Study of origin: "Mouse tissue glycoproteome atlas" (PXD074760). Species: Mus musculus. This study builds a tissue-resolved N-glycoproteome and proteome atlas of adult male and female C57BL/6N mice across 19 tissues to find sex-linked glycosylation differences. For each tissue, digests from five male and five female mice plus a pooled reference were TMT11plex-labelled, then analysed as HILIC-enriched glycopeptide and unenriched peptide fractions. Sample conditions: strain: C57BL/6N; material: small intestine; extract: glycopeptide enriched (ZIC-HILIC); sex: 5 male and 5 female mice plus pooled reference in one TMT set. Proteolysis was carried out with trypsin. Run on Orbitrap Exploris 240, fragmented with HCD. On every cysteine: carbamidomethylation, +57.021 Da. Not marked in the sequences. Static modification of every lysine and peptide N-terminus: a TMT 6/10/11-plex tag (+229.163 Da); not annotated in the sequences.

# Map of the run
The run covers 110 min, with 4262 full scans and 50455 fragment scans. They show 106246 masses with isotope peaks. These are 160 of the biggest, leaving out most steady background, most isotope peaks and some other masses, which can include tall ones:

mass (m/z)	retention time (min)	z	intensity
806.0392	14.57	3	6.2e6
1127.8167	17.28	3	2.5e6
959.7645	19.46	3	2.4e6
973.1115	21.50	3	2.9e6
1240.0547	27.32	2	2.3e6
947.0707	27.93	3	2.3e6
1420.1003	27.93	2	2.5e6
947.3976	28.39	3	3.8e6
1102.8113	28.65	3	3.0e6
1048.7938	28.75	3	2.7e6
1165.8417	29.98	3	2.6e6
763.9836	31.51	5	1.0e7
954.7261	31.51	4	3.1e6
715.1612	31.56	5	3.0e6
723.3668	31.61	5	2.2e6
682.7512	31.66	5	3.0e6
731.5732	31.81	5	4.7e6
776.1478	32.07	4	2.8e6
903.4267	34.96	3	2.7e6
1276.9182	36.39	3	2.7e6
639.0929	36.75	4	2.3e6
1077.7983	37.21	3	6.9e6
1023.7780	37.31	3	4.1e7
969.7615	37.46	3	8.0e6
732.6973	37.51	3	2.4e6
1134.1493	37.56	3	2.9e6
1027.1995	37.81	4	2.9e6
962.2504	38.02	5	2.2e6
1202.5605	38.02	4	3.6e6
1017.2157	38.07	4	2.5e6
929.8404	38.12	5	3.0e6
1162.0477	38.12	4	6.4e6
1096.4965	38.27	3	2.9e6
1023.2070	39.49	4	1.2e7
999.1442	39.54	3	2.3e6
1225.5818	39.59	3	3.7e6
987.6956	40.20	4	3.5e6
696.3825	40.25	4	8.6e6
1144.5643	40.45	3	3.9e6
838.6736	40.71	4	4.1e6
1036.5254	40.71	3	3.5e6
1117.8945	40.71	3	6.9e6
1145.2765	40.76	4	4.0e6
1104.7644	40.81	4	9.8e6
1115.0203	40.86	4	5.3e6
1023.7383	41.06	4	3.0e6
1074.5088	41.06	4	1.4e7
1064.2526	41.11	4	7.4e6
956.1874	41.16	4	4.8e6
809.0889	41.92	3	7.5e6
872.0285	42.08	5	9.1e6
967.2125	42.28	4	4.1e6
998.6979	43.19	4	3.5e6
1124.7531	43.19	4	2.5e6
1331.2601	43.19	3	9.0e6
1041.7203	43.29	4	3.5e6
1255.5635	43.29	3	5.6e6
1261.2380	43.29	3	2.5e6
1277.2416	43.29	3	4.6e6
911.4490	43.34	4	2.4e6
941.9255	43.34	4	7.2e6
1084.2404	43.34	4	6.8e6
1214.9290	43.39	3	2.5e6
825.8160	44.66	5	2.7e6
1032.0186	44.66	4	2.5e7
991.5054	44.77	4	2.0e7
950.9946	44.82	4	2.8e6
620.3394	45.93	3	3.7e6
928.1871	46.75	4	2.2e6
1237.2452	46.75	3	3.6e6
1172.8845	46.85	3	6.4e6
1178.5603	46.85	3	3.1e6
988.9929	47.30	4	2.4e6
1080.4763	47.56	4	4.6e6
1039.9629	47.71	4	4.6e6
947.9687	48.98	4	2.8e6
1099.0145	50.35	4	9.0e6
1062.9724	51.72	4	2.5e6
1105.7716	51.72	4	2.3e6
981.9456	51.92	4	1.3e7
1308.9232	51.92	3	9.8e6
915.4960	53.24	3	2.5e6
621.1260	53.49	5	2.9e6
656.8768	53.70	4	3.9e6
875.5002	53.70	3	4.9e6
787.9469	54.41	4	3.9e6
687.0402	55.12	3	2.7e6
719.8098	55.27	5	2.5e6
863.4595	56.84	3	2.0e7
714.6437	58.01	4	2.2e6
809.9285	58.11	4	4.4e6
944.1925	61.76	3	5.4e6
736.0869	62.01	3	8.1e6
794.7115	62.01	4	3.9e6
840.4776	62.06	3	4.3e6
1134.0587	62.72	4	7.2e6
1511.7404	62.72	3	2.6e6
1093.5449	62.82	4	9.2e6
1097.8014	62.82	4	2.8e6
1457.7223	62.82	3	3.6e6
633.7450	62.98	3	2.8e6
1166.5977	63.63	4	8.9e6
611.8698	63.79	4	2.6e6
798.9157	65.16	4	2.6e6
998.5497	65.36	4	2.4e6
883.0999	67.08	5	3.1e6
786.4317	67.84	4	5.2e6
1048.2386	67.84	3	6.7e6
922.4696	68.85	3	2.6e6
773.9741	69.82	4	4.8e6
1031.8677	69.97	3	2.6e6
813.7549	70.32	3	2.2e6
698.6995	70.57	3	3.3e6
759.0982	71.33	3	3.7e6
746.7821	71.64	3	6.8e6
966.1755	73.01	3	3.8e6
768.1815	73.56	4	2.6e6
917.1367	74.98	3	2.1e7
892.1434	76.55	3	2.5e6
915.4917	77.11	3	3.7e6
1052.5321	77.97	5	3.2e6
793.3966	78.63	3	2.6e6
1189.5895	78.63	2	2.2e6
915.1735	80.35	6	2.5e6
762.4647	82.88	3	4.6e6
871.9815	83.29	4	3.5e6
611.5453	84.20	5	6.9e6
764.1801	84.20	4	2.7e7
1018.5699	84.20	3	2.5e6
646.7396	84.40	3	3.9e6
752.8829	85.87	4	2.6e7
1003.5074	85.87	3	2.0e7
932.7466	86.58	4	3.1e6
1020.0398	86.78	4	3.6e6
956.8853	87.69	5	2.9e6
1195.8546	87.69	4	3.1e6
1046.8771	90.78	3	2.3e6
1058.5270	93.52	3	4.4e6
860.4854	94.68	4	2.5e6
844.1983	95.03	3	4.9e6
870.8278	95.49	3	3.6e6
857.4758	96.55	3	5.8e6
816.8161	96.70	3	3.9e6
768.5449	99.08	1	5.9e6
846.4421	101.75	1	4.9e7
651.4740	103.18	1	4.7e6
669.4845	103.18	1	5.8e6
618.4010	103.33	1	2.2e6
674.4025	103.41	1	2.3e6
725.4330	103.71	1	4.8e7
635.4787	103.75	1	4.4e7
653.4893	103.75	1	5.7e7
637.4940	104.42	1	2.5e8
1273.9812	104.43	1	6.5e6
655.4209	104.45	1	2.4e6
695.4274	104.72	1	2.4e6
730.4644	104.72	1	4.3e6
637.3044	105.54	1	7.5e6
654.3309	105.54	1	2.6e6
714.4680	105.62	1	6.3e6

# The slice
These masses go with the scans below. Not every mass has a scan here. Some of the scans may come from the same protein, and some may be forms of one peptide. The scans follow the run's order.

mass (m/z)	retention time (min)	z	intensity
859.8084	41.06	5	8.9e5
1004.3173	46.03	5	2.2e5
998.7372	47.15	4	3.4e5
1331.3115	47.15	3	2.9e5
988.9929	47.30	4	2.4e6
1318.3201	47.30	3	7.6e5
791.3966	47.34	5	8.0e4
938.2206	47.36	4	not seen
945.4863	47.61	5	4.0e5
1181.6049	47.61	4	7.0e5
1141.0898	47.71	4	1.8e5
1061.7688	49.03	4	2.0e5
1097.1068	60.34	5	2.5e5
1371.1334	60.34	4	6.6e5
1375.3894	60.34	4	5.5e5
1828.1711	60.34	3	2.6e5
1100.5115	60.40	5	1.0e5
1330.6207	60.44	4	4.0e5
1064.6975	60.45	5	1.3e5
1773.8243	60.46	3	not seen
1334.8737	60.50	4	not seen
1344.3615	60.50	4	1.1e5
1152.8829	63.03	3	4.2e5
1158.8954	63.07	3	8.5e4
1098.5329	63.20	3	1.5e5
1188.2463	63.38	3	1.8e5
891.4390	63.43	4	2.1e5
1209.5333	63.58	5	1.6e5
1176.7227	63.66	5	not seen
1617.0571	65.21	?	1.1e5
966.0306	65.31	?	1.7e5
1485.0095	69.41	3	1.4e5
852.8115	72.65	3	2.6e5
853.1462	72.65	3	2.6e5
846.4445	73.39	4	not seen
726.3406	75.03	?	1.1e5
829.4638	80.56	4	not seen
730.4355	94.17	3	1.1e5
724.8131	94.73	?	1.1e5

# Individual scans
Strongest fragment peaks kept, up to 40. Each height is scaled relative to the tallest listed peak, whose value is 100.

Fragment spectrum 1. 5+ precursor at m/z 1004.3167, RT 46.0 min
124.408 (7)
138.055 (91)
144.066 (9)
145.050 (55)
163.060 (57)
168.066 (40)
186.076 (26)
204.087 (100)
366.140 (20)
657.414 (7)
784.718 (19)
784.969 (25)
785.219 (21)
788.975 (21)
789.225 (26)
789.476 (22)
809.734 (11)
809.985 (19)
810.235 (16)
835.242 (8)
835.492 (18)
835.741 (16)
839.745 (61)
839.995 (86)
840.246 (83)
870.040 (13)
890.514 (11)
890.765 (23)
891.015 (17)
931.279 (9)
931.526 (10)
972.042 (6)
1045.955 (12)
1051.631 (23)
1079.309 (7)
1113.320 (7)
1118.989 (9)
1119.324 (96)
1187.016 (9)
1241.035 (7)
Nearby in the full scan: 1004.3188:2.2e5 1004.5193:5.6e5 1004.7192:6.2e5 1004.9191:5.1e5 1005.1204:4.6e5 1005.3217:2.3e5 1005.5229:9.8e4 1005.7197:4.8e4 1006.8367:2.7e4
Assignment: no confident match

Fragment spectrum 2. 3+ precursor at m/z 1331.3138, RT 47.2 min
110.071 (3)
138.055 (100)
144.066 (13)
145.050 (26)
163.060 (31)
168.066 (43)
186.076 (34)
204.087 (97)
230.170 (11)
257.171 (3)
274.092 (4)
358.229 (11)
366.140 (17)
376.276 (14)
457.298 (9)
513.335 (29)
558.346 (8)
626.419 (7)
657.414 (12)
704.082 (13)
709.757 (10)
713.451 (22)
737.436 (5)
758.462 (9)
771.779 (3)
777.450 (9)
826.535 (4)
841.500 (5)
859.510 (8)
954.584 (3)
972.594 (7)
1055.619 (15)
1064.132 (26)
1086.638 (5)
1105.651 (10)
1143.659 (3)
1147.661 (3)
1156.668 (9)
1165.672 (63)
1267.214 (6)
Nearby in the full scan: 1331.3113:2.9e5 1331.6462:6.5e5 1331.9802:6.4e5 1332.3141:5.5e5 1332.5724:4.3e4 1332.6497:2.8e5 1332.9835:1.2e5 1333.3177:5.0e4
Assignment: QVTVTTLNTNISIHK plus an N-glycan near 1865 Da; its composition is open (strong, 90%)
Source protein: Mucin-2 (Fcgbp, E9Q9C6)
What each peak is: 138.055 ox HexNAc fragment, 204.087 ox HexNAc, 1165.672 Y1++, 168.066 ox HexNAc-2H2O, 186.076 ox HexNAc-H2O, 513.335 y2+, 1064.132 Y0++, 713.451 y4+, 366.140 ox HexHexNAc, 376.276 y1+, 144.066 ox HexNAc fragment, 657.414 b4+, 230.170 intact tag, 358.229 b1+, 709.757 Y0+++, 777.450 Y1+++, 758.462 b5+, 457.298 b2+, 558.346 b3+, 859.510 b6+, 626.419 y3+, 972.594 b7+, 1267.214 Y2++, 1086.638 b8+, 841.500 b6-H2O+, 826.535 y5+, 257.171 y2++, 110.071 Imm-H, 954.584 b7-H2O+

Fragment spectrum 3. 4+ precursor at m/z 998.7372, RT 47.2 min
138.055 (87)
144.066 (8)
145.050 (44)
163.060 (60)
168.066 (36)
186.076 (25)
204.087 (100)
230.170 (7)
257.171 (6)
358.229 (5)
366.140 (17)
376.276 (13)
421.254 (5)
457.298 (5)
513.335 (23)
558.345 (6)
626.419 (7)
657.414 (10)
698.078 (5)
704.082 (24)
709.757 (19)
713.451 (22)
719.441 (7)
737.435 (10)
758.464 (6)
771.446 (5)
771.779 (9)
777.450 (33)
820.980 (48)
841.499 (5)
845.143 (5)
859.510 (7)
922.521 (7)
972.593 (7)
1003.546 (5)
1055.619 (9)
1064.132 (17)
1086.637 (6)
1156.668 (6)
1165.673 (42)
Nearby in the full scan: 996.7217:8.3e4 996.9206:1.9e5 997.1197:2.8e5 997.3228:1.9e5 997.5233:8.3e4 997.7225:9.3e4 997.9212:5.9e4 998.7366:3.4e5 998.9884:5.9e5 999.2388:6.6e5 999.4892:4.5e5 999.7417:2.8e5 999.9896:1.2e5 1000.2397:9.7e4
Assignment: QVTVTTLNTNISIHK with an N-glycan of about 1865 Da, composition not settled (strong, 90%)
Source protein: Mucin-2 (Fcgbp, E9Q9C6)
What each peak is: 204.087 ox HexNAc, 138.055 ox HexNAc fragment, 1165.673 Y1++, 168.066 ox HexNAc-2H2O, 777.450 Y1+++, 186.076 ox HexNAc-H2O, 513.335 y2+, 713.451 y4+, 709.757 Y0+++, 366.140 ox HexHexNAc, 1064.132 Y0++, 376.276 y1+, 657.414 b4+, 144.066 ox HexNAc fragment, 859.510 b6+, 972.593 b7+, 230.170 intact tag, 626.419 y3+, 257.171 y2++, 758.464 b5+, 1086.637 b8+, 558.345 b3+, 841.499 b6-H2O+, 845.143 Y2+++, 457.298 b2+, 358.229 b1+

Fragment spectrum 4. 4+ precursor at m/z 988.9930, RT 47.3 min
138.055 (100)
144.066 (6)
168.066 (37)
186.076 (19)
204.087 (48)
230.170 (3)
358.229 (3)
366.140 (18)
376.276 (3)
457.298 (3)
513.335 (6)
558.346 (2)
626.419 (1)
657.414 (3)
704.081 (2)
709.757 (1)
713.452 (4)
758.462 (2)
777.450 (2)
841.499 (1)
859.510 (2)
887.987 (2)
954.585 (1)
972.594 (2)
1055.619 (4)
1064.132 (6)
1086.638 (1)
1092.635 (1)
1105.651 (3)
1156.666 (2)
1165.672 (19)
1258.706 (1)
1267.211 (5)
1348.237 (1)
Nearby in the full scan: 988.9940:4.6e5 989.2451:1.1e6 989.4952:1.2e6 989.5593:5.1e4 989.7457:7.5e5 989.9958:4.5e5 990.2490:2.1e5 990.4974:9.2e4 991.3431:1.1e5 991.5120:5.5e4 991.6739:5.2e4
Assignment: QVTVTTLNTNISIHK carrying about 1826 Da of N-glycan of unsettled composition (strong, 90%)
Source protein: Mucin-2 (Fcgbp, E9Q9C6)
What each peak is: 138.055 ox HexNAc fragment, 204.087 ox HexNAc, 168.066 ox HexNAc-2H2O, 186.076 ox HexNAc-H2O, 1165.672 Y1++, 366.140 ox HexHexNAc, 144.066 ox HexNAc fragment, 1064.132 Y0++, 513.335 y2+, 1267.211 Y2++, 713.452 y4+, 376.276 y1+, 657.414 b4+, 230.170 intact tag, 358.229 b1+, 457.298 b2+, 558.346 b3+, 758.462 b5+, 777.450 Y1+++, 859.510 b6+, 972.594 b7+, 1086.638 b8+, 626.419 y3+, 709.757 Y0+++, 1348.237 Y3++, 841.499 b6-H2O+, 954.585 b7-H2O+

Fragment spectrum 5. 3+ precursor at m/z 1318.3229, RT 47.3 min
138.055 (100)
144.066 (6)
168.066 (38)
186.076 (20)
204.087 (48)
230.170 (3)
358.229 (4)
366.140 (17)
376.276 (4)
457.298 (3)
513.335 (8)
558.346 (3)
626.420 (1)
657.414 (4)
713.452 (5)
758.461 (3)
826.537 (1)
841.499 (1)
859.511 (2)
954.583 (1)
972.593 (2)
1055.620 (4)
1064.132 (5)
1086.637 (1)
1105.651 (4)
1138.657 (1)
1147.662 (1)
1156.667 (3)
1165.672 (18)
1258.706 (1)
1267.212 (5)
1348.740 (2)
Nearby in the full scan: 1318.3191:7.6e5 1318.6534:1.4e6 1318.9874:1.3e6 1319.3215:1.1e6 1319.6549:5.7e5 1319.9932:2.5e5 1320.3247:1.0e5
Assignment: QVTVTTLNTNISIHK, glycosylated (about 1826 Da of glycan, composition uncertain) (strong, 90%)
Source protein: Mucin-2 (Fcgbp, E9Q9C6)
What each peak is: 138.055 ox HexNAc fragment, 204.087 ox HexNAc, 168.066 ox HexNAc-2H2O, 186.076 ox HexNAc-H2O, 1165.672 Y1++, 366.140 ox HexHexNAc, 513.335 y2+, 144.066 ox HexNAc fragment, 1267.212 Y2++, 1064.132 Y0++, 713.452 y4+, 376.276 y1+, 657.414 b4+, 358.229 b1+, 558.346 b3+, 230.170 intact tag, 457.298 b2+, 758.461 b5+, 859.511 b6+, 972.593 b7+, 626.420 y3+, 1086.637 b8+, 826.537 y5+, 841.499 b6-H2O+, 954.583 b7-H2O+

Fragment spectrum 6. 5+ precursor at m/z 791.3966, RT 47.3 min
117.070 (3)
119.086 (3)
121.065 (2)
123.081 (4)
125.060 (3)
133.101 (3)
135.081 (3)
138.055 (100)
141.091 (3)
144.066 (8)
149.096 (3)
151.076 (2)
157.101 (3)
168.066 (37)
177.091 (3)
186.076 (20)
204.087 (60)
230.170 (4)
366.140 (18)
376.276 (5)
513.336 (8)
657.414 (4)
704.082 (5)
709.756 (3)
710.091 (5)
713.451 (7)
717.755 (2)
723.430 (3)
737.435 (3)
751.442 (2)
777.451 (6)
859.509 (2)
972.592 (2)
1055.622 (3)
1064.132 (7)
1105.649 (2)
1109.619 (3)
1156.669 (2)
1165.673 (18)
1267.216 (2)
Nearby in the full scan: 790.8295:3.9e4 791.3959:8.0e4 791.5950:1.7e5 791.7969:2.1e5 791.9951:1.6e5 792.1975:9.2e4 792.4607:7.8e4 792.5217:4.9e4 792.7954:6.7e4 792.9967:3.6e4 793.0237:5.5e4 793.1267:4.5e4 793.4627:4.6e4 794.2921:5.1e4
Assignment: QVTVTTLNTNISIHK with an N-glycan of about 1826 Da, composition not settled (strong, 90%)
Source protein: Mucin-2 (Fcgbp, E9Q9C6)
What each peak is: 138.055 ox HexNAc fragment, 204.087 ox HexNAc, 168.066 ox HexNAc-2H2O, 186.076 ox HexNAc-H2O, 366.140 ox HexHexNAc, 1165.673 Y1++, 144.066 ox HexNAc fragment, 513.336 y2+, 1064.132 Y0++, 713.451 y4+, 777.451 Y1+++, 710.091 Y0+++ M+1, 376.276 y1+, 230.170 intact tag, 657.414 b4+, 709.756 Y0+++, 1267.216 Y2++, 972.592 b7+, 859.509 b6+

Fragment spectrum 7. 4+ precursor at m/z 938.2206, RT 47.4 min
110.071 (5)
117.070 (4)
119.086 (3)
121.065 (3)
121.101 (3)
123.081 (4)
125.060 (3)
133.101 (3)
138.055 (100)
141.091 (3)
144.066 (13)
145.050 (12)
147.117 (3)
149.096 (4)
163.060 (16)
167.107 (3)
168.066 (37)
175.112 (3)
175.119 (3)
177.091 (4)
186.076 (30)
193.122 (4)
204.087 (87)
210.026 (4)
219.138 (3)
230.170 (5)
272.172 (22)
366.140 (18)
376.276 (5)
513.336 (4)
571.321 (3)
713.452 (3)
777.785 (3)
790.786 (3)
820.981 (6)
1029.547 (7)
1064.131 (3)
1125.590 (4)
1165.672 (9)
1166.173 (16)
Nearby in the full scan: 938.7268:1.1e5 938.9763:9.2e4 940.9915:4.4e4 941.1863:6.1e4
Assignment: QVTVTTLNTN(HexNAc4Hex5)ISIHK (strong, 90%)
Source protein: Mucin-2 (Fcgbp, E9Q9C6)
What each peak is: 138.055 ox HexNAc fragment, 204.087 ox HexNAc, 168.066 ox HexNAc-2H2O, 186.076 ox HexNAc-H2O, 366.140 ox HexHexNAc, 1166.173 Y1++ M+1, 144.066 ox HexNAc fragment, 1165.672 Y1++, 230.170 intact tag, 376.276 y1+, 110.071 Imm-H, 513.336 y2+, 713.452 y4+, 1064.131 Y0++

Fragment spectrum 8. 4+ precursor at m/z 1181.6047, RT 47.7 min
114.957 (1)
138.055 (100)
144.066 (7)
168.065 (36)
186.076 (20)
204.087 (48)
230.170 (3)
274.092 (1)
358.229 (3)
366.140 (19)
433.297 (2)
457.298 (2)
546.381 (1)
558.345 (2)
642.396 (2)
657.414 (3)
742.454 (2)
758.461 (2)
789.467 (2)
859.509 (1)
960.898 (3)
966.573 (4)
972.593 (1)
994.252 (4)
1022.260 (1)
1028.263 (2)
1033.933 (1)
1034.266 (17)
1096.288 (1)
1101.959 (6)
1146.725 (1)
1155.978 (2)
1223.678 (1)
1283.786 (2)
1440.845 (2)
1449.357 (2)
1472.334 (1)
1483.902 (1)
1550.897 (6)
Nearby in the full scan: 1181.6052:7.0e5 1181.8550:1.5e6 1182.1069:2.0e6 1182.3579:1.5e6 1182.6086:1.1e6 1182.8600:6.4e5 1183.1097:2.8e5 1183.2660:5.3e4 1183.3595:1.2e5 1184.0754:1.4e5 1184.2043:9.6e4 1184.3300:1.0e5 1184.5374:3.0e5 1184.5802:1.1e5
Assignment: QVTVTTLNTNISIHKNEIGK carrying about 1826 Da of N-glycan of unsettled composition (strong, 90%)
Source protein: Mucin-2 (Fcgbp, E9Q9C6)
What each peak is: 138.055 ox HexNAc fragment, 204.087 ox HexNAc, 168.065 ox HexNAc-2H2O, 186.076 ox HexNAc-H2O, 366.140 ox HexHexNAc, 1034.266 Y1+++, 144.066 ox HexNAc fragment, 1101.959 Y2+++, 1550.897 Y1++, 966.573 Y0+++, 230.170 intact tag, 657.414 b4+, 358.229 b1+, 1449.357 Y0++, 558.345 b3+, 457.298 b2+, 642.396 y7++, 433.297 y2+, 1283.786 y7+, 789.467 y5+, 742.454 y9++, 758.461 b5+, 1155.978 Y3+++, 546.381 y3+, 1146.725 y6+, 859.509 b6+, 1483.902 y9+, 972.593 b7+

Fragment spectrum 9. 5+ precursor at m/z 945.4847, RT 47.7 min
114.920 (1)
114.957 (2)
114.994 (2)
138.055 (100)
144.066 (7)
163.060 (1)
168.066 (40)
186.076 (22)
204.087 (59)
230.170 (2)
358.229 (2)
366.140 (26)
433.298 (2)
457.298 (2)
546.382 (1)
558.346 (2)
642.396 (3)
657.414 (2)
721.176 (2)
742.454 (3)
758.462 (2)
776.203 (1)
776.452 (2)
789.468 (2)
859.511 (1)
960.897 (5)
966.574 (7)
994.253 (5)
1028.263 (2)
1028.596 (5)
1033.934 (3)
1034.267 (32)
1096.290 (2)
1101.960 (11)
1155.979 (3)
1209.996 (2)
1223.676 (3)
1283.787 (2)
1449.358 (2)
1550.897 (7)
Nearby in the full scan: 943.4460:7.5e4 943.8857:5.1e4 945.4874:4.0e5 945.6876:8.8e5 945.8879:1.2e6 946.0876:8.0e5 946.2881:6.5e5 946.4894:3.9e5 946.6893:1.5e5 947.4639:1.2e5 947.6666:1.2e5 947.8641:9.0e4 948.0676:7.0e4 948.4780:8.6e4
Assignment: QVTVTTLNTN(HexNAc5Hex5)ISIHKNEIGK (strong, 90%)
Source protein: Mucin-2 (Fcgbp, E9Q9C6)
What each peak is: 138.055 ox HexNAc fragment, 204.087 ox HexNAc, 168.066 ox HexNAc-2H2O, 1034.267 Y1+++, 366.140 ox HexHexNAc, 186.076 ox HexNAc-H2O, 1101.960 Y2+++, 1550.897 Y1++, 966.574 Y0+++, 144.066 ox HexNAc fragment, 742.454 y9++, 1155.979 Y3+++, 642.396 y7++, 1449.358 Y0++, 230.170 intact tag, 358.229 b1+, 657.414 b4+, 457.298 b2+, 789.468 y5+, 433.298 y2+, 558.346 b3+, 1209.996 Y4+++, 758.462 b5+, 1283.787 y7+, 546.382 y3+, 859.511 b6+

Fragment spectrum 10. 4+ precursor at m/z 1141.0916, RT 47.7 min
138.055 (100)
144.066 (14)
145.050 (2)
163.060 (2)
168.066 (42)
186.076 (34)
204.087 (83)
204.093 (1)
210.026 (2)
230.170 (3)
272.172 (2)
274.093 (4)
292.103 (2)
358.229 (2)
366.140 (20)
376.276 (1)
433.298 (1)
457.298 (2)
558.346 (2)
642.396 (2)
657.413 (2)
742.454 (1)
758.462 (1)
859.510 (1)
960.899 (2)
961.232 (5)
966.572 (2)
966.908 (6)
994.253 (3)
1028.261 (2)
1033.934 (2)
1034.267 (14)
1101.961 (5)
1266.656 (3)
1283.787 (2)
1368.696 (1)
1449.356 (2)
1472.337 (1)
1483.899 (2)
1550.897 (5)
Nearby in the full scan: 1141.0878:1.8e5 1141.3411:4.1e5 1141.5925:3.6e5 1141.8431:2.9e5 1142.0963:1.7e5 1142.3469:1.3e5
Assignment: QVTVTTLNTNISIHKNEIGK with an N-glycan of about 1664 Da, composition not settled (strong, 90%)
Source protein: Mucin-2 (Fcgbp, E9Q9C6)
What each peak is: 138.055 ox HexNAc fragment, 204.087 ox HexNAc, 168.066 ox HexNAc-2H2O, 186.076 ox HexNAc-H2O, 366.140 ox HexHexNAc, 1034.267 Y1+++, 144.066 ox HexNAc fragment, 966.908 Y0+++ M+1, 1550.897 Y1++, 1101.961 Y2+++, 230.170 intact tag, 966.572 Y0+++, 1449.356 Y0++, 358.229 b1+, 1283.787 y7+, 657.413 b4+, 642.396 y7++, 457.298 b2+, 558.346 b3+, 1483.899 y9+, 376.276 y1+, 742.454 y9++, 859.510 b6+, 433.298 y2+, 758.462 b5+

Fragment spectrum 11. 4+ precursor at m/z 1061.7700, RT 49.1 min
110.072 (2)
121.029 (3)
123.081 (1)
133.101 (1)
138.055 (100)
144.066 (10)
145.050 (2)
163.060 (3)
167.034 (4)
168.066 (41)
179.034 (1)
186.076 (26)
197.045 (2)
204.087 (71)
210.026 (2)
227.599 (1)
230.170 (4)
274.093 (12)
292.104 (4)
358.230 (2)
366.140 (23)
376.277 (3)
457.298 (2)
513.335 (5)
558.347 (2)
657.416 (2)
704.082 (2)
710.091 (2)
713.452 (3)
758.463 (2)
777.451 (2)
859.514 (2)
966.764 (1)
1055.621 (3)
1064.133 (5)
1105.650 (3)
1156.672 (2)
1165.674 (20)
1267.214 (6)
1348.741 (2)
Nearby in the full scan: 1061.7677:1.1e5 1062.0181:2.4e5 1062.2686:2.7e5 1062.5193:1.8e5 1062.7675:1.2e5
Assignment: QVTVTTLNTNISIHK carrying about 2117 Da of N-glycan of unsettled composition (strong, 90%)
Source protein: Mucin-2 (Fcgbp, E9Q9C6)
What each peak is: 138.055 ox HexNAc fragment, 204.087 ox HexNAc, 168.066 ox HexNAc-2H2O, 186.076 ox HexNAc-H2O, 366.140 ox HexHexNAc, 1165.674 Y1++, 274.093 ox NeuAc-H2O, 144.066 ox HexNAc fragment, 1267.214 Y2++, 1064.133 Y0++, 513.335 y2+, 292.104 ox NeuAc, 230.170 intact tag, 713.452 y4+, 376.277 y1+, 657.416 b4+, 358.230 b1+, 110.072 Imm-H, 777.451 Y1+++, 558.347 b3+, 758.463 b5+, 457.298 b2+, 859.514 b6+

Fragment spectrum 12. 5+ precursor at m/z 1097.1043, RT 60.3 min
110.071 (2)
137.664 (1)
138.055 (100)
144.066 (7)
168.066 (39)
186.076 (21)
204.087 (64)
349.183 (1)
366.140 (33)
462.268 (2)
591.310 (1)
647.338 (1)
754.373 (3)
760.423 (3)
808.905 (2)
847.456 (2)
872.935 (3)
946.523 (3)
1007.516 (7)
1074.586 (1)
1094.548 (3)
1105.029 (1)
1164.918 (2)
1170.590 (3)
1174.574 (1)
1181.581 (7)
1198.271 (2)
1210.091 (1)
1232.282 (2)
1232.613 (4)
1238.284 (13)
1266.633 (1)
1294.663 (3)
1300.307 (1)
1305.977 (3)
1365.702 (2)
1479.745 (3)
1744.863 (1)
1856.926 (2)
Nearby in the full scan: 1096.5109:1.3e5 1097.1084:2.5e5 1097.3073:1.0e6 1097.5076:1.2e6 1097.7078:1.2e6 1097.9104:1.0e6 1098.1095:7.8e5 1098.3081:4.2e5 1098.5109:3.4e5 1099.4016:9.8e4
Assignment: GLCSISVGANLTTFDGAHNAISSPGVYELSSR, glycosylated (about 1972 Da of glycan, composition uncertain) (strong, 90%)
Source protein: Mucin-2 (Fcgbp, E9Q9C6)
What each peak is: 138.055 ox HexNAc fragment, 204.087 ox HexNAc, 168.066 ox HexNAc-2H2O, 366.140 ox HexHexNAc, 186.076 ox HexNAc-H2O, 1238.284 Y1+++, 144.066 ox HexNAc fragment, 1007.516 y9+, 1181.581 y11+, 1305.977 Y2+++, 1170.590 Y0+++, 1094.548 y10+, 872.935 y17++, 754.373 y6+, 1479.745 y14+, 760.423 b5+, 1294.663 y12+, 946.523 b7+, 808.905 y15++, 1365.702 y13+, 847.456 b6+, 462.268 y4+, 110.071 Imm-H, 1856.926 Y1++, 1210.091 y23-NH3++, 647.338 b4+, 1074.586 b9+, 591.310 y5+, 349.183 y3+, 1105.029 y21++, 1744.863 y17+

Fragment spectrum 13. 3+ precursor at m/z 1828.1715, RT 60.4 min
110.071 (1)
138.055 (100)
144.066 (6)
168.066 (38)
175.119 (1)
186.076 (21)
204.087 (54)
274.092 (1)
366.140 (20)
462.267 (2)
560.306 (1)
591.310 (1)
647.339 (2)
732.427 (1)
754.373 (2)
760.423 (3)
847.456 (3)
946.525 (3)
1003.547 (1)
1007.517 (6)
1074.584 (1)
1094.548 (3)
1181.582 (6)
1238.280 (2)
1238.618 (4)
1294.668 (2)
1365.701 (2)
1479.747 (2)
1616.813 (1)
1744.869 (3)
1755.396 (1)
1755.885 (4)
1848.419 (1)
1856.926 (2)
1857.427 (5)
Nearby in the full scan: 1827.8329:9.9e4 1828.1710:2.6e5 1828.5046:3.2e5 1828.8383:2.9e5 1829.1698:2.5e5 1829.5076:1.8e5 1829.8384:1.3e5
Assignment: GLCSISVGANLTTFDGAHNAISSPGVYELSSR plus an N-glycan near 1972 Da; its composition is open, taking the precursor as the M+1 isotope peak (strong, 90%)
Source protein: Mucin-2 (Fcgbp, E9Q9C6)
What each peak is: 138.055 ox HexNAc fragment, 204.087 ox HexNAc, 168.066 ox HexNAc-2H2O, 186.076 ox HexNAc-H2O, 366.140 ox HexHexNAc, 1007.517 y9+, 1181.582 y11+, 144.066 ox HexNAc fragment, 1857.427 Y1++ M+1, 1238.618 Y1+++ M+1, 1755.885 Y0++ M+1, 847.456 b6+, 760.423 b5+, 1094.548 y10+, 946.525 b7+, 1744.869 y17+, 647.339 b4+, 1479.747 y14+, 462.267 y4+, 754.373 y6+, 1294.668 y12+, 1365.701 y13+, 1856.926 Y1++, 1238.280 Y1+++, 1074.584 b9+, 732.427 a5+, 1616.813 y15+, 175.119 y1+, 591.310 y5+, 1003.547 b8+, 1755.396 Y0++, 560.306 b3+, 110.071 Imm-H

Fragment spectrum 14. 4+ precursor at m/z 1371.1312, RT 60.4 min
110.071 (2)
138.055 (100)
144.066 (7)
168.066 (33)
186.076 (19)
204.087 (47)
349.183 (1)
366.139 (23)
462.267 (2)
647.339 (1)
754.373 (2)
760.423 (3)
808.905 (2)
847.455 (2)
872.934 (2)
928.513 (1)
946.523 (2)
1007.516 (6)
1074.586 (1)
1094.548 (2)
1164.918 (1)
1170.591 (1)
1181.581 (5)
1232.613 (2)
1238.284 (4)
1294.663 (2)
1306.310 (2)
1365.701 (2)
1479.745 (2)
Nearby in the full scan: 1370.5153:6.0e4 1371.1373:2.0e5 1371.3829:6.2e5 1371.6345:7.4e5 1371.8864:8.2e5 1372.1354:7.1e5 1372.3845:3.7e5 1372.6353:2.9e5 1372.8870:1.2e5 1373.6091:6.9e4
Assignment: no reliable match

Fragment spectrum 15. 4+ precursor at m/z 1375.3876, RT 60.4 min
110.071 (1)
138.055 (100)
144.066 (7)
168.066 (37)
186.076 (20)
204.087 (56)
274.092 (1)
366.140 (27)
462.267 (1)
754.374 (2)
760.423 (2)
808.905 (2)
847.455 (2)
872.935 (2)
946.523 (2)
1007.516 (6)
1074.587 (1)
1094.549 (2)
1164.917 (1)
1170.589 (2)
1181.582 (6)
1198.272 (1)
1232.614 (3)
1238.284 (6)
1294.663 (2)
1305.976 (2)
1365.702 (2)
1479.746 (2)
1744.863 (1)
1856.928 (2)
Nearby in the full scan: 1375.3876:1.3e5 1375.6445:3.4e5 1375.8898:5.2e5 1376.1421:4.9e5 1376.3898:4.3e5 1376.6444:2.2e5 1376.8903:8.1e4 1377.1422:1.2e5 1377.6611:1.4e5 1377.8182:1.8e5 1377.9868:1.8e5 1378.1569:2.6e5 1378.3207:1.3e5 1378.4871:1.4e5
Assignment: GLCSISVGANLTTFDGAHNAISSPGVYELSSR, glycosylated (about 1988 Da of glycan, composition uncertain), taking the precursor as the M+1 isotope peak (strong, 90%)
Source protein: Mucin-2 (Fcgbp, E9Q9C6)
What each peak is: 138.055 ox HexNAc fragment, 204.087 ox HexNAc, 168.066 ox HexNAc-2H2O, 366.140 ox HexHexNAc, 186.076 ox HexNAc-H2O, 144.066 ox HexNAc fragment, 1238.284 Y1+++, 1181.582 y11+, 1007.516 y9+, 1094.549 y10+, 1479.746 y14+, 946.523 b7+, 760.423 b5+, 1294.663 y12+, 847.455 b6+, 1365.702 y13+, 872.935 y17++, 754.374 y6+, 1305.976 Y2+++, 808.905 y15++, 1856.928 Y1++, 1170.589 Y0+++, 110.071 Imm-H, 462.267 y4+, 1744.863 y17+, 1074.587 b9+

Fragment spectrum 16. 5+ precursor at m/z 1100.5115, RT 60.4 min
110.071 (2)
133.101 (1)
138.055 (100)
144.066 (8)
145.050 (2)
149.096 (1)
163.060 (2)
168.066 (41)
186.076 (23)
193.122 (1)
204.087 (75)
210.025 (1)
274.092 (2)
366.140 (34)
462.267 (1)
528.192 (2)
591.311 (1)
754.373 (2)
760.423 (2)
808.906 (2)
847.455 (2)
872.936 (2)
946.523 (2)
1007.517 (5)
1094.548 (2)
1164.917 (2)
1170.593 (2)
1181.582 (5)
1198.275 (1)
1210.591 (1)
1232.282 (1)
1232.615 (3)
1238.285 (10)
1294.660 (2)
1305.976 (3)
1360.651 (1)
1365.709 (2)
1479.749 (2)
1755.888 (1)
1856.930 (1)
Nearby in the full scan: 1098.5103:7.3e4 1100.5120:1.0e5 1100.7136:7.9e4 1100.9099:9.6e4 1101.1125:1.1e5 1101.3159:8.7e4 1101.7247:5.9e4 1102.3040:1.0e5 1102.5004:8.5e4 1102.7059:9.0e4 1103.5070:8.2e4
Assignment: GLCSISVGANLTTFDGAHNAISSPGVYELSSR, glycosylated (about 1988 Da of glycan, composition uncertain), taking the precursor as the M+1 isotope peak (strong, 90%)
Source protein: Mucin-2 (Fcgbp, E9Q9C6)
What each peak is: 138.055 ox HexNAc fragment, 204.087 ox HexNAc, 168.066 ox HexNAc-2H2O, 366.140 ox HexHexNAc, 186.076 ox HexNAc-H2O, 1238.285 Y1+++, 144.066 ox HexNAc fragment, 1181.582 y11+, 1007.517 y9+, 1305.976 Y2+++, 760.423 b5+, 946.523 b7+, 872.936 y17++, 1294.660 y12+, 1094.548 y10+, 1479.749 y14+, 754.373 y6+, 110.071 Imm-H, 1365.709 y13+, 847.455 b6+, 808.906 y15++, 528.192 ox Hex2HexNAc, 1856.930 Y1++, 462.267 y4+, 591.311 y5+

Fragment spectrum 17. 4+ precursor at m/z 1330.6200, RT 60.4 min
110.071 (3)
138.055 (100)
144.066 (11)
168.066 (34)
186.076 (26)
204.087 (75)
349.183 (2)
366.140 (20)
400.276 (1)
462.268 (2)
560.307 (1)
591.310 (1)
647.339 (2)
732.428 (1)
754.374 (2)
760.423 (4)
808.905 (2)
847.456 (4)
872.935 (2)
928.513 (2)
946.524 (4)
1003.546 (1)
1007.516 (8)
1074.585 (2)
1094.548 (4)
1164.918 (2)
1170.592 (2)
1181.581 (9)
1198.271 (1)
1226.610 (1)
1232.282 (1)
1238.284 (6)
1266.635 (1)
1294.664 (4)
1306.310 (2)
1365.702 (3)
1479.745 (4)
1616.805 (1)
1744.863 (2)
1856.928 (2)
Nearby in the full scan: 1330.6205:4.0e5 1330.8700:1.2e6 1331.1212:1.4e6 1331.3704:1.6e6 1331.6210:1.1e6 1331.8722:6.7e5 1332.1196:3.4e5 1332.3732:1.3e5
Assignment: none found

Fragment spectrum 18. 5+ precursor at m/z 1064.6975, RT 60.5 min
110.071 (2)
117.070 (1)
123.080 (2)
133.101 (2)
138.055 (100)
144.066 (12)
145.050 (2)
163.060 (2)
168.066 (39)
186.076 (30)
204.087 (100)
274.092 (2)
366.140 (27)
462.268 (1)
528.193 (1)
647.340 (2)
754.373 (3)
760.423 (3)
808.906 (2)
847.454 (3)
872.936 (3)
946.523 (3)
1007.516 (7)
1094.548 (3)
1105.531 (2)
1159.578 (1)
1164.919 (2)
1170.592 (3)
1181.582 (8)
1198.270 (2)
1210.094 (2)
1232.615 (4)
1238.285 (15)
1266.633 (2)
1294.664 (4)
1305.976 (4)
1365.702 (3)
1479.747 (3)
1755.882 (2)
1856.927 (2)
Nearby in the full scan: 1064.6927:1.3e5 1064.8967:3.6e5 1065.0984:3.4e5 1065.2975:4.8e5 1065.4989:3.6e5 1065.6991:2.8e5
Assignment: GLCSISVGANLTTFDGAHNAISSPGVYELSSR, glycosylated (about 1810 Da of glycan, composition uncertain) (strong, 90%)
Source protein: Mucin-2 (Fcgbp, E9Q9C6)
What each peak is: 204.087 ox HexNAc, 138.055 ox HexNAc fragment, 168.066 ox HexNAc-2H2O, 186.076 ox HexNAc-H2O, 366.140 ox HexHexNAc, 1238.285 Y1+++, 144.066 ox HexNAc fragment, 1181.582 y11+, 1007.516 y9+, 1294.664 y12+, 1305.976 Y2+++, 872.936 y17++, 754.373 y6+, 1479.747 y14+, 760.423 b5+, 1365.702 y13+, 946.523 b7+, 1094.548 y10+, 847.454 b6+, 808.906 y15++, 1856.927 Y1++, 110.071 Imm-H, 647.340 b4+, 528.193 ox Hex2HexNAc, 462.268 y4+

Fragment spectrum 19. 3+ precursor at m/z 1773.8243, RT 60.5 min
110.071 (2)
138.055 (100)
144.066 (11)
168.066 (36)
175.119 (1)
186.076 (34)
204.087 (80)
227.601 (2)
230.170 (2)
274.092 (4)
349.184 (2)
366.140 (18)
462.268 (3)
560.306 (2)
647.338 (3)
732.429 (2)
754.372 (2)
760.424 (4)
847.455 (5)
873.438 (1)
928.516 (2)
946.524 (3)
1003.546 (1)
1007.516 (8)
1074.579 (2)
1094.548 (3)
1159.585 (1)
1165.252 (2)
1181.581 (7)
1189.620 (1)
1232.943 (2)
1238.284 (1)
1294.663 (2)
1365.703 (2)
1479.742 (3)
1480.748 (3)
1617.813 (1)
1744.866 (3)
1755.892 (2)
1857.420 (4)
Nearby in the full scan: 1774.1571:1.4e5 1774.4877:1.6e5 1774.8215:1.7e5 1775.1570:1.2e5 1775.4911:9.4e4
Assignment: unknown

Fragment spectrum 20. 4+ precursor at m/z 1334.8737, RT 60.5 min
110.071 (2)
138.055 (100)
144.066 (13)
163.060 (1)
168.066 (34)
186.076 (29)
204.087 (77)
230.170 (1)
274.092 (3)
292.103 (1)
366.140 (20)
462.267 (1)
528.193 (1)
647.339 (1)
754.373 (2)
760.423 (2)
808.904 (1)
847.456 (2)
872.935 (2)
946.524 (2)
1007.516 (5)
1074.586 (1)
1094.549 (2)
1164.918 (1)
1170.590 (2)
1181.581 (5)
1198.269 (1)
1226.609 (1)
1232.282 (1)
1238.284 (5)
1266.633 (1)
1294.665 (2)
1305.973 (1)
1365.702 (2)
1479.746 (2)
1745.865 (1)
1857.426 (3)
Assignment: GLCSISVGANLTTFDGAHNAISSPGVYELSSR, glycosylated (about 1826 Da of glycan, composition uncertain), taking the precursor as the M+1 isotope peak (strong, 90%)
Source protein: Mucin-2 (Fcgbp, E9Q9C6)
What each peak is: 138.055 ox HexNAc fragment, 204.087 ox HexNAc, 168.066 ox HexNAc-2H2O, 186.076 ox HexNAc-H2O, 366.140 ox HexHexNAc, 144.066 ox HexNAc fragment, 1007.516 y9+, 1238.284 Y1+++, 1181.581 y11+, 1094.549 y10+, 1479.746 y14+, 760.423 b5+, 1294.665 y12+, 1365.702 y13+, 946.524 b7+, 847.456 b6+, 754.373 y6+, 1170.590 Y0+++, 872.935 y17++, 110.071 Imm-H, 808.904 y15++, 462.267 y4+, 230.170 intact tag, 1305.973 Y2+++, 528.193 ox Hex2HexNAc, 647.339 b4+, 1074.586 b9+

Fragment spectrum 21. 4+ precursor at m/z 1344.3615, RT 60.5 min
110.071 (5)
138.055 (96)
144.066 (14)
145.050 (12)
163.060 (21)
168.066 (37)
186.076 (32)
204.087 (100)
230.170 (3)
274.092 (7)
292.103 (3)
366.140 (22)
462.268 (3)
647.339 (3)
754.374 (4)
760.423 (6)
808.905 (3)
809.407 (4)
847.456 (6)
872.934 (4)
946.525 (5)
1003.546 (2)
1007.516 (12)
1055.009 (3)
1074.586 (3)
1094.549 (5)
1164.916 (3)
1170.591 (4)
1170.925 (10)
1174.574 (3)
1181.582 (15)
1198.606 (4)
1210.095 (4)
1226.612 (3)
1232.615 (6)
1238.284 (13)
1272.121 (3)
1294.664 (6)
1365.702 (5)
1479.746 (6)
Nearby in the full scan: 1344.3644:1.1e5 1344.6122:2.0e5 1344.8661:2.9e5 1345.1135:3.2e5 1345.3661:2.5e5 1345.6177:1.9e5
Assignment: unknown

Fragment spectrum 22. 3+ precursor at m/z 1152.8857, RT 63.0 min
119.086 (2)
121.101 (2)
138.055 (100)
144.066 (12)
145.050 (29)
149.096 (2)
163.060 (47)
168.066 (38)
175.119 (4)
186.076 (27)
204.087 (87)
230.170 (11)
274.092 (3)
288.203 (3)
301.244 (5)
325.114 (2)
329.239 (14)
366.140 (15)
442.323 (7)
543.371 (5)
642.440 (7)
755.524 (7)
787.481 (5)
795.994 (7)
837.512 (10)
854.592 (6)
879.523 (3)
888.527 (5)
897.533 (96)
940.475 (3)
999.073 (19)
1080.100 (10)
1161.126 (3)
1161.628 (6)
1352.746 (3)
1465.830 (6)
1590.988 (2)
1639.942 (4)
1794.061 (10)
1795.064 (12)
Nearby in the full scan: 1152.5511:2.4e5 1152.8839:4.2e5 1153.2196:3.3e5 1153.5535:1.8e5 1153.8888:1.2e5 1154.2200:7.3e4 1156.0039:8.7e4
Assignment: VITVLVANYTLR, glycosylated (about 1865 Da of glycan, composition uncertain), taking the precursor as the M+1 isotope peak (strong, 90%)
Source protein: Mucin-2 (Fcgbp, E9Q9C6)
What each peak is: 138.055 ox HexNAc fragment, 897.533 Y1++, 204.087 ox HexNAc, 168.066 ox HexNAc-2H2O, 186.076 ox HexNAc-H2O, 999.073 Y2++, 366.140 ox HexHexNAc, 329.239 b1+, 144.066 ox HexNAc fragment, 1795.064 Y1+ M+1, 230.170 intact tag, 1080.100 Y3++, 1794.061 Y1+, 442.323 b2+, 642.440 b4+, 755.524 b5+, 795.994 Y0++, 854.592 b6+, 1161.628 Y4++ M+1, 543.371 b3+, 301.244 a1+, 175.119 y1+, 1161.126 Y4++, 288.203 y2+, 1590.988 Y0+

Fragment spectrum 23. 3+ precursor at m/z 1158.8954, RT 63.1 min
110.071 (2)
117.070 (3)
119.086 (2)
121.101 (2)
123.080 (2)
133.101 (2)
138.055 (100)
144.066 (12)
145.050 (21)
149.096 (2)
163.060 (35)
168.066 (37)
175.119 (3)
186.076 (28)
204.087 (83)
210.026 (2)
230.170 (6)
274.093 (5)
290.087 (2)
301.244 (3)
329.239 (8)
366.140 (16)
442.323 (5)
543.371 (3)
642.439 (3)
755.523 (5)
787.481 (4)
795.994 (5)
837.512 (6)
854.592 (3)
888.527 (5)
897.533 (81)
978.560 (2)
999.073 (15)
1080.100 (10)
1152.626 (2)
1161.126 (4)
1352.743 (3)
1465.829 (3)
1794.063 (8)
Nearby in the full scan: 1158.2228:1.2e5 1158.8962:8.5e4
Assignment: VITVLVANYTLR carrying about 1882 Da of N-glycan of unsettled composition, taking the precursor as the M+2 isotope peak (strong, 90%)
Source protein: Mucin-2 (Fcgbp, E9Q9C6)
What each peak is: 138.055 ox HexNAc fragment, 204.087 ox HexNAc, 897.533 Y1++, 168.066 ox HexNAc-2H2O, 186.076 ox HexNAc-H2O, 366.140 ox HexHexNAc, 999.073 Y2++, 144.066 ox HexNAc fragment, 1080.100 Y3++, 329.239 b1+, 1794.063 Y1+, 230.170 intact tag, 755.523 b5+, 795.994 Y0++, 442.323 b2+, 274.093 ox NeuAc-H2O, 1161.126 Y4++, 642.439 b4+, 175.119 y1+, 854.592 b6+, 301.244 a1+, 543.371 b3+

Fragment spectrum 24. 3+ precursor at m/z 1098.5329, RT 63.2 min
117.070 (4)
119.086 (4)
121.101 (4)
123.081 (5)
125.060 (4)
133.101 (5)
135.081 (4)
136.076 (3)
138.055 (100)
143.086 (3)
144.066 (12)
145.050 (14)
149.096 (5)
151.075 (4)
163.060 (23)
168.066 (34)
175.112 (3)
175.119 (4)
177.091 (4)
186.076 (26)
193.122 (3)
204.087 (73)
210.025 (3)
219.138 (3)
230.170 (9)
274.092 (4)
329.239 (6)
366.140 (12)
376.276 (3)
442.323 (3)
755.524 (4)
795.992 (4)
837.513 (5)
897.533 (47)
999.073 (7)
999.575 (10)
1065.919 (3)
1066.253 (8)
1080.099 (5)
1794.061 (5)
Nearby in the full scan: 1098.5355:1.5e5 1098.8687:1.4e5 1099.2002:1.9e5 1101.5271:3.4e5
Assignment: VITVLVANYTLR, glycosylated (about 1703 Da of glycan, composition uncertain) (strong, 90%)
Source protein: Mucin-2 (Fcgbp, E9Q9C6)
What each peak is: 138.055 ox HexNAc fragment, 204.087 ox HexNAc, 897.533 Y1++, 168.066 ox HexNAc-2H2O, 186.076 ox HexNAc-H2O, 366.140 ox HexHexNAc, 144.066 ox HexNAc fragment, 999.575 Y2++ M+1, 230.170 intact tag, 999.073 Y2++, 329.239 b1+, 1080.099 Y3++, 1794.061 Y1+, 175.119 y1+, 755.524 b5+, 795.992 Y0++, 442.323 b2+, 136.076 Imm-Y

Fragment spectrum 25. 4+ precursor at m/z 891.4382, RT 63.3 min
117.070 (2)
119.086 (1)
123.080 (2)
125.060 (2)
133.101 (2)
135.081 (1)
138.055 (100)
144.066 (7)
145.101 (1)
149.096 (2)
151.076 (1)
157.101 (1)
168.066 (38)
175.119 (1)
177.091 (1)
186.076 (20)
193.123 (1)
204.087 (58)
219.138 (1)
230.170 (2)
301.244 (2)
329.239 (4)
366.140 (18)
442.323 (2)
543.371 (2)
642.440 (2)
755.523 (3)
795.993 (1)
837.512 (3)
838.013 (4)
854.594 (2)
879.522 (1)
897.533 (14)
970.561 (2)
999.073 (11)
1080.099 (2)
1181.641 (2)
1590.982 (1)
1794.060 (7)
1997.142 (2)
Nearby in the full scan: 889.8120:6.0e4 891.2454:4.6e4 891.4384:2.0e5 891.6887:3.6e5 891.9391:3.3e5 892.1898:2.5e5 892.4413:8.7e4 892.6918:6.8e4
Assignment: VITVLVANYTLR with an N-glycan of about 1972 Da, composition not settled (strong, 90%)
Source protein: Mucin-2 (Fcgbp, E9Q9C6)
What each peak is: 138.055 ox HexNAc fragment, 204.087 ox HexNAc, 168.066 ox HexNAc-2H2O, 186.076 ox HexNAc-H2O, 366.140 ox HexHexNAc, 897.533 Y1++, 999.073 Y2++, 144.066 ox HexNAc fragment, 1794.060 Y1+, 329.239 b1+, 755.523 b5+, 1080.099 Y3++, 230.170 intact tag, 642.440 b4+, 442.323 b2+, 543.371 b3+, 854.594 b6+, 970.561 Y1+Fuc++, 301.244 a1+, 1997.142 Y2+, 175.119 y1+, 1590.982 Y0+, 795.993 Y0++

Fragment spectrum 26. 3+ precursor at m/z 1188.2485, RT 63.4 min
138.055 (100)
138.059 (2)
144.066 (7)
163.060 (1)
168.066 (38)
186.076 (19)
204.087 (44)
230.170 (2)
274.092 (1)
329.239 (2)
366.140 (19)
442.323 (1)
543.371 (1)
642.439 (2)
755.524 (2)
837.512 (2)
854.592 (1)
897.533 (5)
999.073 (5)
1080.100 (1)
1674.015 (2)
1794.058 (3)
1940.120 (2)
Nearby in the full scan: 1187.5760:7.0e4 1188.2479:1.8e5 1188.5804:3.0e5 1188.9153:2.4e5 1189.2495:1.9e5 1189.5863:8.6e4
Assignment: VITVLVANYTLR with an N-glycan of about 1972 Da, composition not settled (strong, 90%)
Source protein: Mucin-2 (Fcgbp, E9Q9C6)
What each peak is: 138.055 ox HexNAc fragment, 204.087 ox HexNAc, 168.066 ox HexNAc-2H2O, 186.076 ox HexNAc-H2O, 366.140 ox HexHexNAc, 144.066 ox HexNAc fragment, 897.533 Y1++, 999.073 Y2++, 1794.058 Y1+, 230.170 intact tag, 329.239 b1+, 1940.120 Y1+Fuc+, 642.439 b4+, 755.524 b5+, 543.371 b3+, 442.323 b2+, 854.592 b6+, 1080.100 Y3++

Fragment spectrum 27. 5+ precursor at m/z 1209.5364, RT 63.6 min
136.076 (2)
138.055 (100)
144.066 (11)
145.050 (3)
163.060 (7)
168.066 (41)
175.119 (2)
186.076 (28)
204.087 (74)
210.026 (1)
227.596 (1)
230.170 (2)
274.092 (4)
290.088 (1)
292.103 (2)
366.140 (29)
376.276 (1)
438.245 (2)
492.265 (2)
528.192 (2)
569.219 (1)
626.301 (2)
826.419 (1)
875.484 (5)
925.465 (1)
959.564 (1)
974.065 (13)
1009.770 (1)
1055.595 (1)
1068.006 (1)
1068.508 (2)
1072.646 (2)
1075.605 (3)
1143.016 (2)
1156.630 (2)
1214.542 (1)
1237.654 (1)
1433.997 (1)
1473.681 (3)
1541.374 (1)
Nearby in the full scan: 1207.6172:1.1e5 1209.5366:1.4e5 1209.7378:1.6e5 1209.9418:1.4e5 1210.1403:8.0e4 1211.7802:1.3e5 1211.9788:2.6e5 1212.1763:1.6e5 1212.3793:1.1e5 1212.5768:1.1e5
Assignment: none found

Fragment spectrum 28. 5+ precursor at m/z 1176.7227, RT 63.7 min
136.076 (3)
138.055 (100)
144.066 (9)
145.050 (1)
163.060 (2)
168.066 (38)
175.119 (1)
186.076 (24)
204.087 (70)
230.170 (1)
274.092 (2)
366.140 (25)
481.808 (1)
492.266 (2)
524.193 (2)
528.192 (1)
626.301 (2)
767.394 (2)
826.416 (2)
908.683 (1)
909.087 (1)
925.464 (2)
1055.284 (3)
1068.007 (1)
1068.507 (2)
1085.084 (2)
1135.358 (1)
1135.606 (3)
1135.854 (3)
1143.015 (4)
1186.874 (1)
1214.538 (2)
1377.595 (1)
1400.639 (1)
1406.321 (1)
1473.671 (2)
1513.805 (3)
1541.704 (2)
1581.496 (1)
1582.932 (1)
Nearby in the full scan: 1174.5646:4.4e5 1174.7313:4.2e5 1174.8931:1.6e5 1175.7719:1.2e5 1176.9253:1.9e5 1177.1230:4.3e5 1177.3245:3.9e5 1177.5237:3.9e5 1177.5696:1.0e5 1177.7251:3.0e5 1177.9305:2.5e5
Assignment: unknown

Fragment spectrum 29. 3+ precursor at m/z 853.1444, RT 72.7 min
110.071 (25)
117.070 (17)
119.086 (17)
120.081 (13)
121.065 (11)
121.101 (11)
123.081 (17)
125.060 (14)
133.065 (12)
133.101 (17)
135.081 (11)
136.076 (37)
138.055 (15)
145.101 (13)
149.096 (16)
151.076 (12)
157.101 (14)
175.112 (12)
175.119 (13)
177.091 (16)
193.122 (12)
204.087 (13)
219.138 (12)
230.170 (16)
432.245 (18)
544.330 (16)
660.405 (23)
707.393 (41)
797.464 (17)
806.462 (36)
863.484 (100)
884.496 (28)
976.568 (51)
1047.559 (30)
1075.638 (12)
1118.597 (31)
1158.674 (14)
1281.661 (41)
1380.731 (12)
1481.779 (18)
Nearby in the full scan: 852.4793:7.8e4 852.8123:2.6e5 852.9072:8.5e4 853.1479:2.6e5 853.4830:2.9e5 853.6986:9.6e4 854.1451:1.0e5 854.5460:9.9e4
Assignment: QVSYVGLVTVYAYSHSVSLVR with an M+1 precursor (very strong, 99%)
Source protein: Mucin-2 (Fcgbp, E9Q9C6)
What each peak is: 863.484 b6+, 976.568 b7+, 1281.661 y11+, 707.393 b4+, 136.076 Imm-Y, 806.462 b5+, 1118.597 y10+, 1047.559 y9+, 884.496 y8+, 110.071 Imm-H, 660.405 y6+, 1481.779 y13+, 797.464 y7+, 544.330 b3+, 230.170 intact tag, 1158.674 b9-H2O+, 175.119 y1+, 1380.731 y12+, 1075.638 b8+

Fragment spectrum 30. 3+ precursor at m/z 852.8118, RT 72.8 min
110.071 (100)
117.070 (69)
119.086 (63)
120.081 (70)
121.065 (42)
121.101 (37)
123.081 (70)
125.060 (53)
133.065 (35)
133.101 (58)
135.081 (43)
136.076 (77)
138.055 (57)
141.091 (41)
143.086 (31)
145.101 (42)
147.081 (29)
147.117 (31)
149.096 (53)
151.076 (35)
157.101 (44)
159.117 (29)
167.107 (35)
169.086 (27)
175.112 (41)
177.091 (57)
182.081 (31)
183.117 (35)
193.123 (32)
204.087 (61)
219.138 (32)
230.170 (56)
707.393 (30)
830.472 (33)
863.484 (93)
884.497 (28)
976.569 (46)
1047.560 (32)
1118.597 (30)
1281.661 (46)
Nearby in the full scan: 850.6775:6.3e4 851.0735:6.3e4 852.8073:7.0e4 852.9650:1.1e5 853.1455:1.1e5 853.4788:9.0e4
Assignment: QVSYVGLVTVYAYSHSVSLVR (strong, 90%)
Source protein: Mucin-2 (Fcgbp, E9Q9C6)
What each peak is: 110.071 Imm-H, 863.484 b6+, 136.076 Imm-Y, 230.170 intact tag, 976.569 b7+, 1281.661 y11+, 1047.560 y9+, 1118.597 y10+, 707.393 b4+, 884.497 y8+

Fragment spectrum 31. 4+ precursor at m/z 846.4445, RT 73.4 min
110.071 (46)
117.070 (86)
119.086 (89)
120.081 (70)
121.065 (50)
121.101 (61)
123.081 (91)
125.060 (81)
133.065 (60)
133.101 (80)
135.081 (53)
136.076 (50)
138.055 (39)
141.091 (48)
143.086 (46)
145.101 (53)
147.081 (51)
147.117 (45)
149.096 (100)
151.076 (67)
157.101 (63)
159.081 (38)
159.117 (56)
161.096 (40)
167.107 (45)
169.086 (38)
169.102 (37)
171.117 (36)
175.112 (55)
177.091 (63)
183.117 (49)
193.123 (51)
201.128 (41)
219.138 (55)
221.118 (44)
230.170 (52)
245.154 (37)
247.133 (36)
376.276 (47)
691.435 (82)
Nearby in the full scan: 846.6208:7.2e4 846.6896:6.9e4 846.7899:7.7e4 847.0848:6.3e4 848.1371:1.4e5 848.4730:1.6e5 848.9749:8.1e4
Assignment: RFDFMGTCTYLLVGSCGQNAALPAFK (weak, 60%)
Source protein: Mucin-2 (Fcgbp, E9Q9C6), if the peptide is right
What each peak is: 691.435 y4+, 120.081 Imm-F, 230.170 intact tag, 136.076 Imm-Y, 376.276 y1+

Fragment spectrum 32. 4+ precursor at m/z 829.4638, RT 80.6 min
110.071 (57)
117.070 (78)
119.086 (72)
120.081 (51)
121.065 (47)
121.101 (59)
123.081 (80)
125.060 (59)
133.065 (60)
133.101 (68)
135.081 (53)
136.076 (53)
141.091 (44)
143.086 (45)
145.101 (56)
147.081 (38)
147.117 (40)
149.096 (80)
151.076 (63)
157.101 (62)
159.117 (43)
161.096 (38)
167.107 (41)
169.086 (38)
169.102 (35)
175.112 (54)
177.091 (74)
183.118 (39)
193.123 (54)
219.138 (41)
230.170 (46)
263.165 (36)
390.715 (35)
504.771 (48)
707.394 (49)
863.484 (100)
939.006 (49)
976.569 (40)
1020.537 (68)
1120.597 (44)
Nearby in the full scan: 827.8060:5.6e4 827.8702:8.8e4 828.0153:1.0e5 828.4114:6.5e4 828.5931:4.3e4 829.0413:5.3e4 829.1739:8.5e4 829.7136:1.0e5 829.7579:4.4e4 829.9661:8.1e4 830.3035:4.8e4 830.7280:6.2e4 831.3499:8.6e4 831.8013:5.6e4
Compared with scan 30, this peptide measures about 758.41 Da heavier. The peaks in common include that scan's b4+, b6+ and b7+.
Assignment: QVSYVGLVTVYAYSHSVSLVRGEIGFVR (weak, 60%)
Source protein: Mucin-2 (Fcgbp, E9Q9C6), if the peptide is right
What each peak is: 863.484 b6+, 1020.537 y18++, 110.071 Imm-H, 136.076 Imm-Y, 120.081 Imm-F, 939.006 y17++, 707.394 b4+, 230.170 intact tag, 1120.597 y20++, 976.569 b7+

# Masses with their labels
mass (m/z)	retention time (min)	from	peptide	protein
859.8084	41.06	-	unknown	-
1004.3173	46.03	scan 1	unknown	-
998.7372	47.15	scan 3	QVTVTTLNTNISIHK, glycosylated (about 1865 Da of glycan, composition uncertain)	Fcgbp
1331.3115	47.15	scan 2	QVTVTTLNTNISIHK plus an N-glycan near 1865 Da; its composition is open	Fcgbp
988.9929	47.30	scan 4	QVTVTTLNTNISIHK with an N-glycan of about 1826 Da, composition not settled	Fcgbp
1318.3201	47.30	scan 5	QVTVTTLNTNISIHK plus an N-glycan near 1826 Da; its composition is open	Fcgbp
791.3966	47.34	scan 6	QVTVTTLNTNISIHK carrying about 1826 Da of N-glycan of unsettled composition	Fcgbp
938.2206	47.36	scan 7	QVTVTTLNTN(HexNAc4Hex5)ISIHK	Fcgbp
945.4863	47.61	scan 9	QVTVTTLNTN(HexNAc5Hex5)ISIHKNEIGK	Fcgbp
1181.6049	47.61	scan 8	QVTVTTLNTNISIHKNEIGK carrying about 1826 Da of N-glycan of unsettled composition	Fcgbp
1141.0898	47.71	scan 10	QVTVTTLNTNISIHKNEIGK, glycosylated (about 1664 Da of glycan, composition uncertain)	Fcgbp
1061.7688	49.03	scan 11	QVTVTTLNTNISIHK with an N-glycan of about 2117 Da, composition not settled	Fcgbp
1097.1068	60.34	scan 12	GLCSISVGANLTTFDGAHNAISSPGVYELSSR, glycosylated (about 1972 Da of glycan, composition uncertain)	Fcgbp
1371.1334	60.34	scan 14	unknown	-
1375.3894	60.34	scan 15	GLCSISVGANLTTFDGAHNAISSPGVYELSSR plus an N-glycan near 1988 Da; its composition is open, taking the precursor as the M+1 isotope peak	Fcgbp
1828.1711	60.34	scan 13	GLCSISVGANLTTFDGAHNAISSPGVYELSSR, glycosylated (about 1972 Da of glycan, composition uncertain), taking the precursor as the M+1 isotope peak	Fcgbp
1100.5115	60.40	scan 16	GLCSISVGANLTTFDGAHNAISSPGVYELSSR, glycosylated (about 1988 Da of glycan, composition uncertain), taking the precursor as the M+1 isotope peak	Fcgbp
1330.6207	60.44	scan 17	unknown	-
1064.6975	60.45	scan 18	GLCSISVGANLTTFDGAHNAISSPGVYELSSR plus an N-glycan near 1810 Da; its composition is open	Fcgbp
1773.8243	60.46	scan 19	unknown	-
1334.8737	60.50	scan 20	GLCSISVGANLTTFDGAHNAISSPGVYELSSR, glycosylated (about 1826 Da of glycan, composition uncertain), taking the precursor as the M+1 isotope peak	Fcgbp
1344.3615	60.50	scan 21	unknown	-
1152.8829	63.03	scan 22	VITVLVANYTLR with an N-glycan of about 1865 Da, composition not settled, taking the precursor as the M+1 isotope peak	Fcgbp
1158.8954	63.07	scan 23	VITVLVANYTLR with an N-glycan of about 1882 Da, composition not settled, taking the precursor as the M+2 isotope peak	Fcgbp
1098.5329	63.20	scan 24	VITVLVANYTLR, glycosylated (about 1703 Da of glycan, composition uncertain)	Fcgbp
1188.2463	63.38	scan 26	VITVLVANYTLR, glycosylated (about 1972 Da of glycan, composition uncertain)	Fcgbp
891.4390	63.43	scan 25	VITVLVANYTLR, glycosylated (about 1972 Da of glycan, composition uncertain)	Fcgbp
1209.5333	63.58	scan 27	unknown	-
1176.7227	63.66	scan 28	unknown	-
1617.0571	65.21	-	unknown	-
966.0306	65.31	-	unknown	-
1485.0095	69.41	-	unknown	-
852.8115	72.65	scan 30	QVSYVGLVTVYAYSHSVSLVR	Fcgbp
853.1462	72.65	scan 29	QVSYVGLVTVYAYSHSVSLVR with an M+1 precursor	Fcgbp
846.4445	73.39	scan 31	RFDFMGTCTYLLVGSCGQNAALPAFK (uncertain)	Fcgbp, if the peptide is right
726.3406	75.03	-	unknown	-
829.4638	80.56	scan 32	QVSYVGLVTVYAYSHSVSLVRGEIGFVR (uncertain)	Fcgbp, if the peptide is right
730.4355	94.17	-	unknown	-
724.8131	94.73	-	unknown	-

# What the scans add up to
- Scans 2, 3, 4, 5, 6, 7, 8, 9, 10, 11, 12, 13, 15, 16, 18, 20, 22, 23, 24, 25, 26, 29 and 30: 5 peptides of Mucin-2 (Fcgbp, E9Q9C6). These scans cover residues 108-128, 894-905, 1314-1333 and 2411-2442 of its 2583 residues. Scans 31 and 32 may belong here too.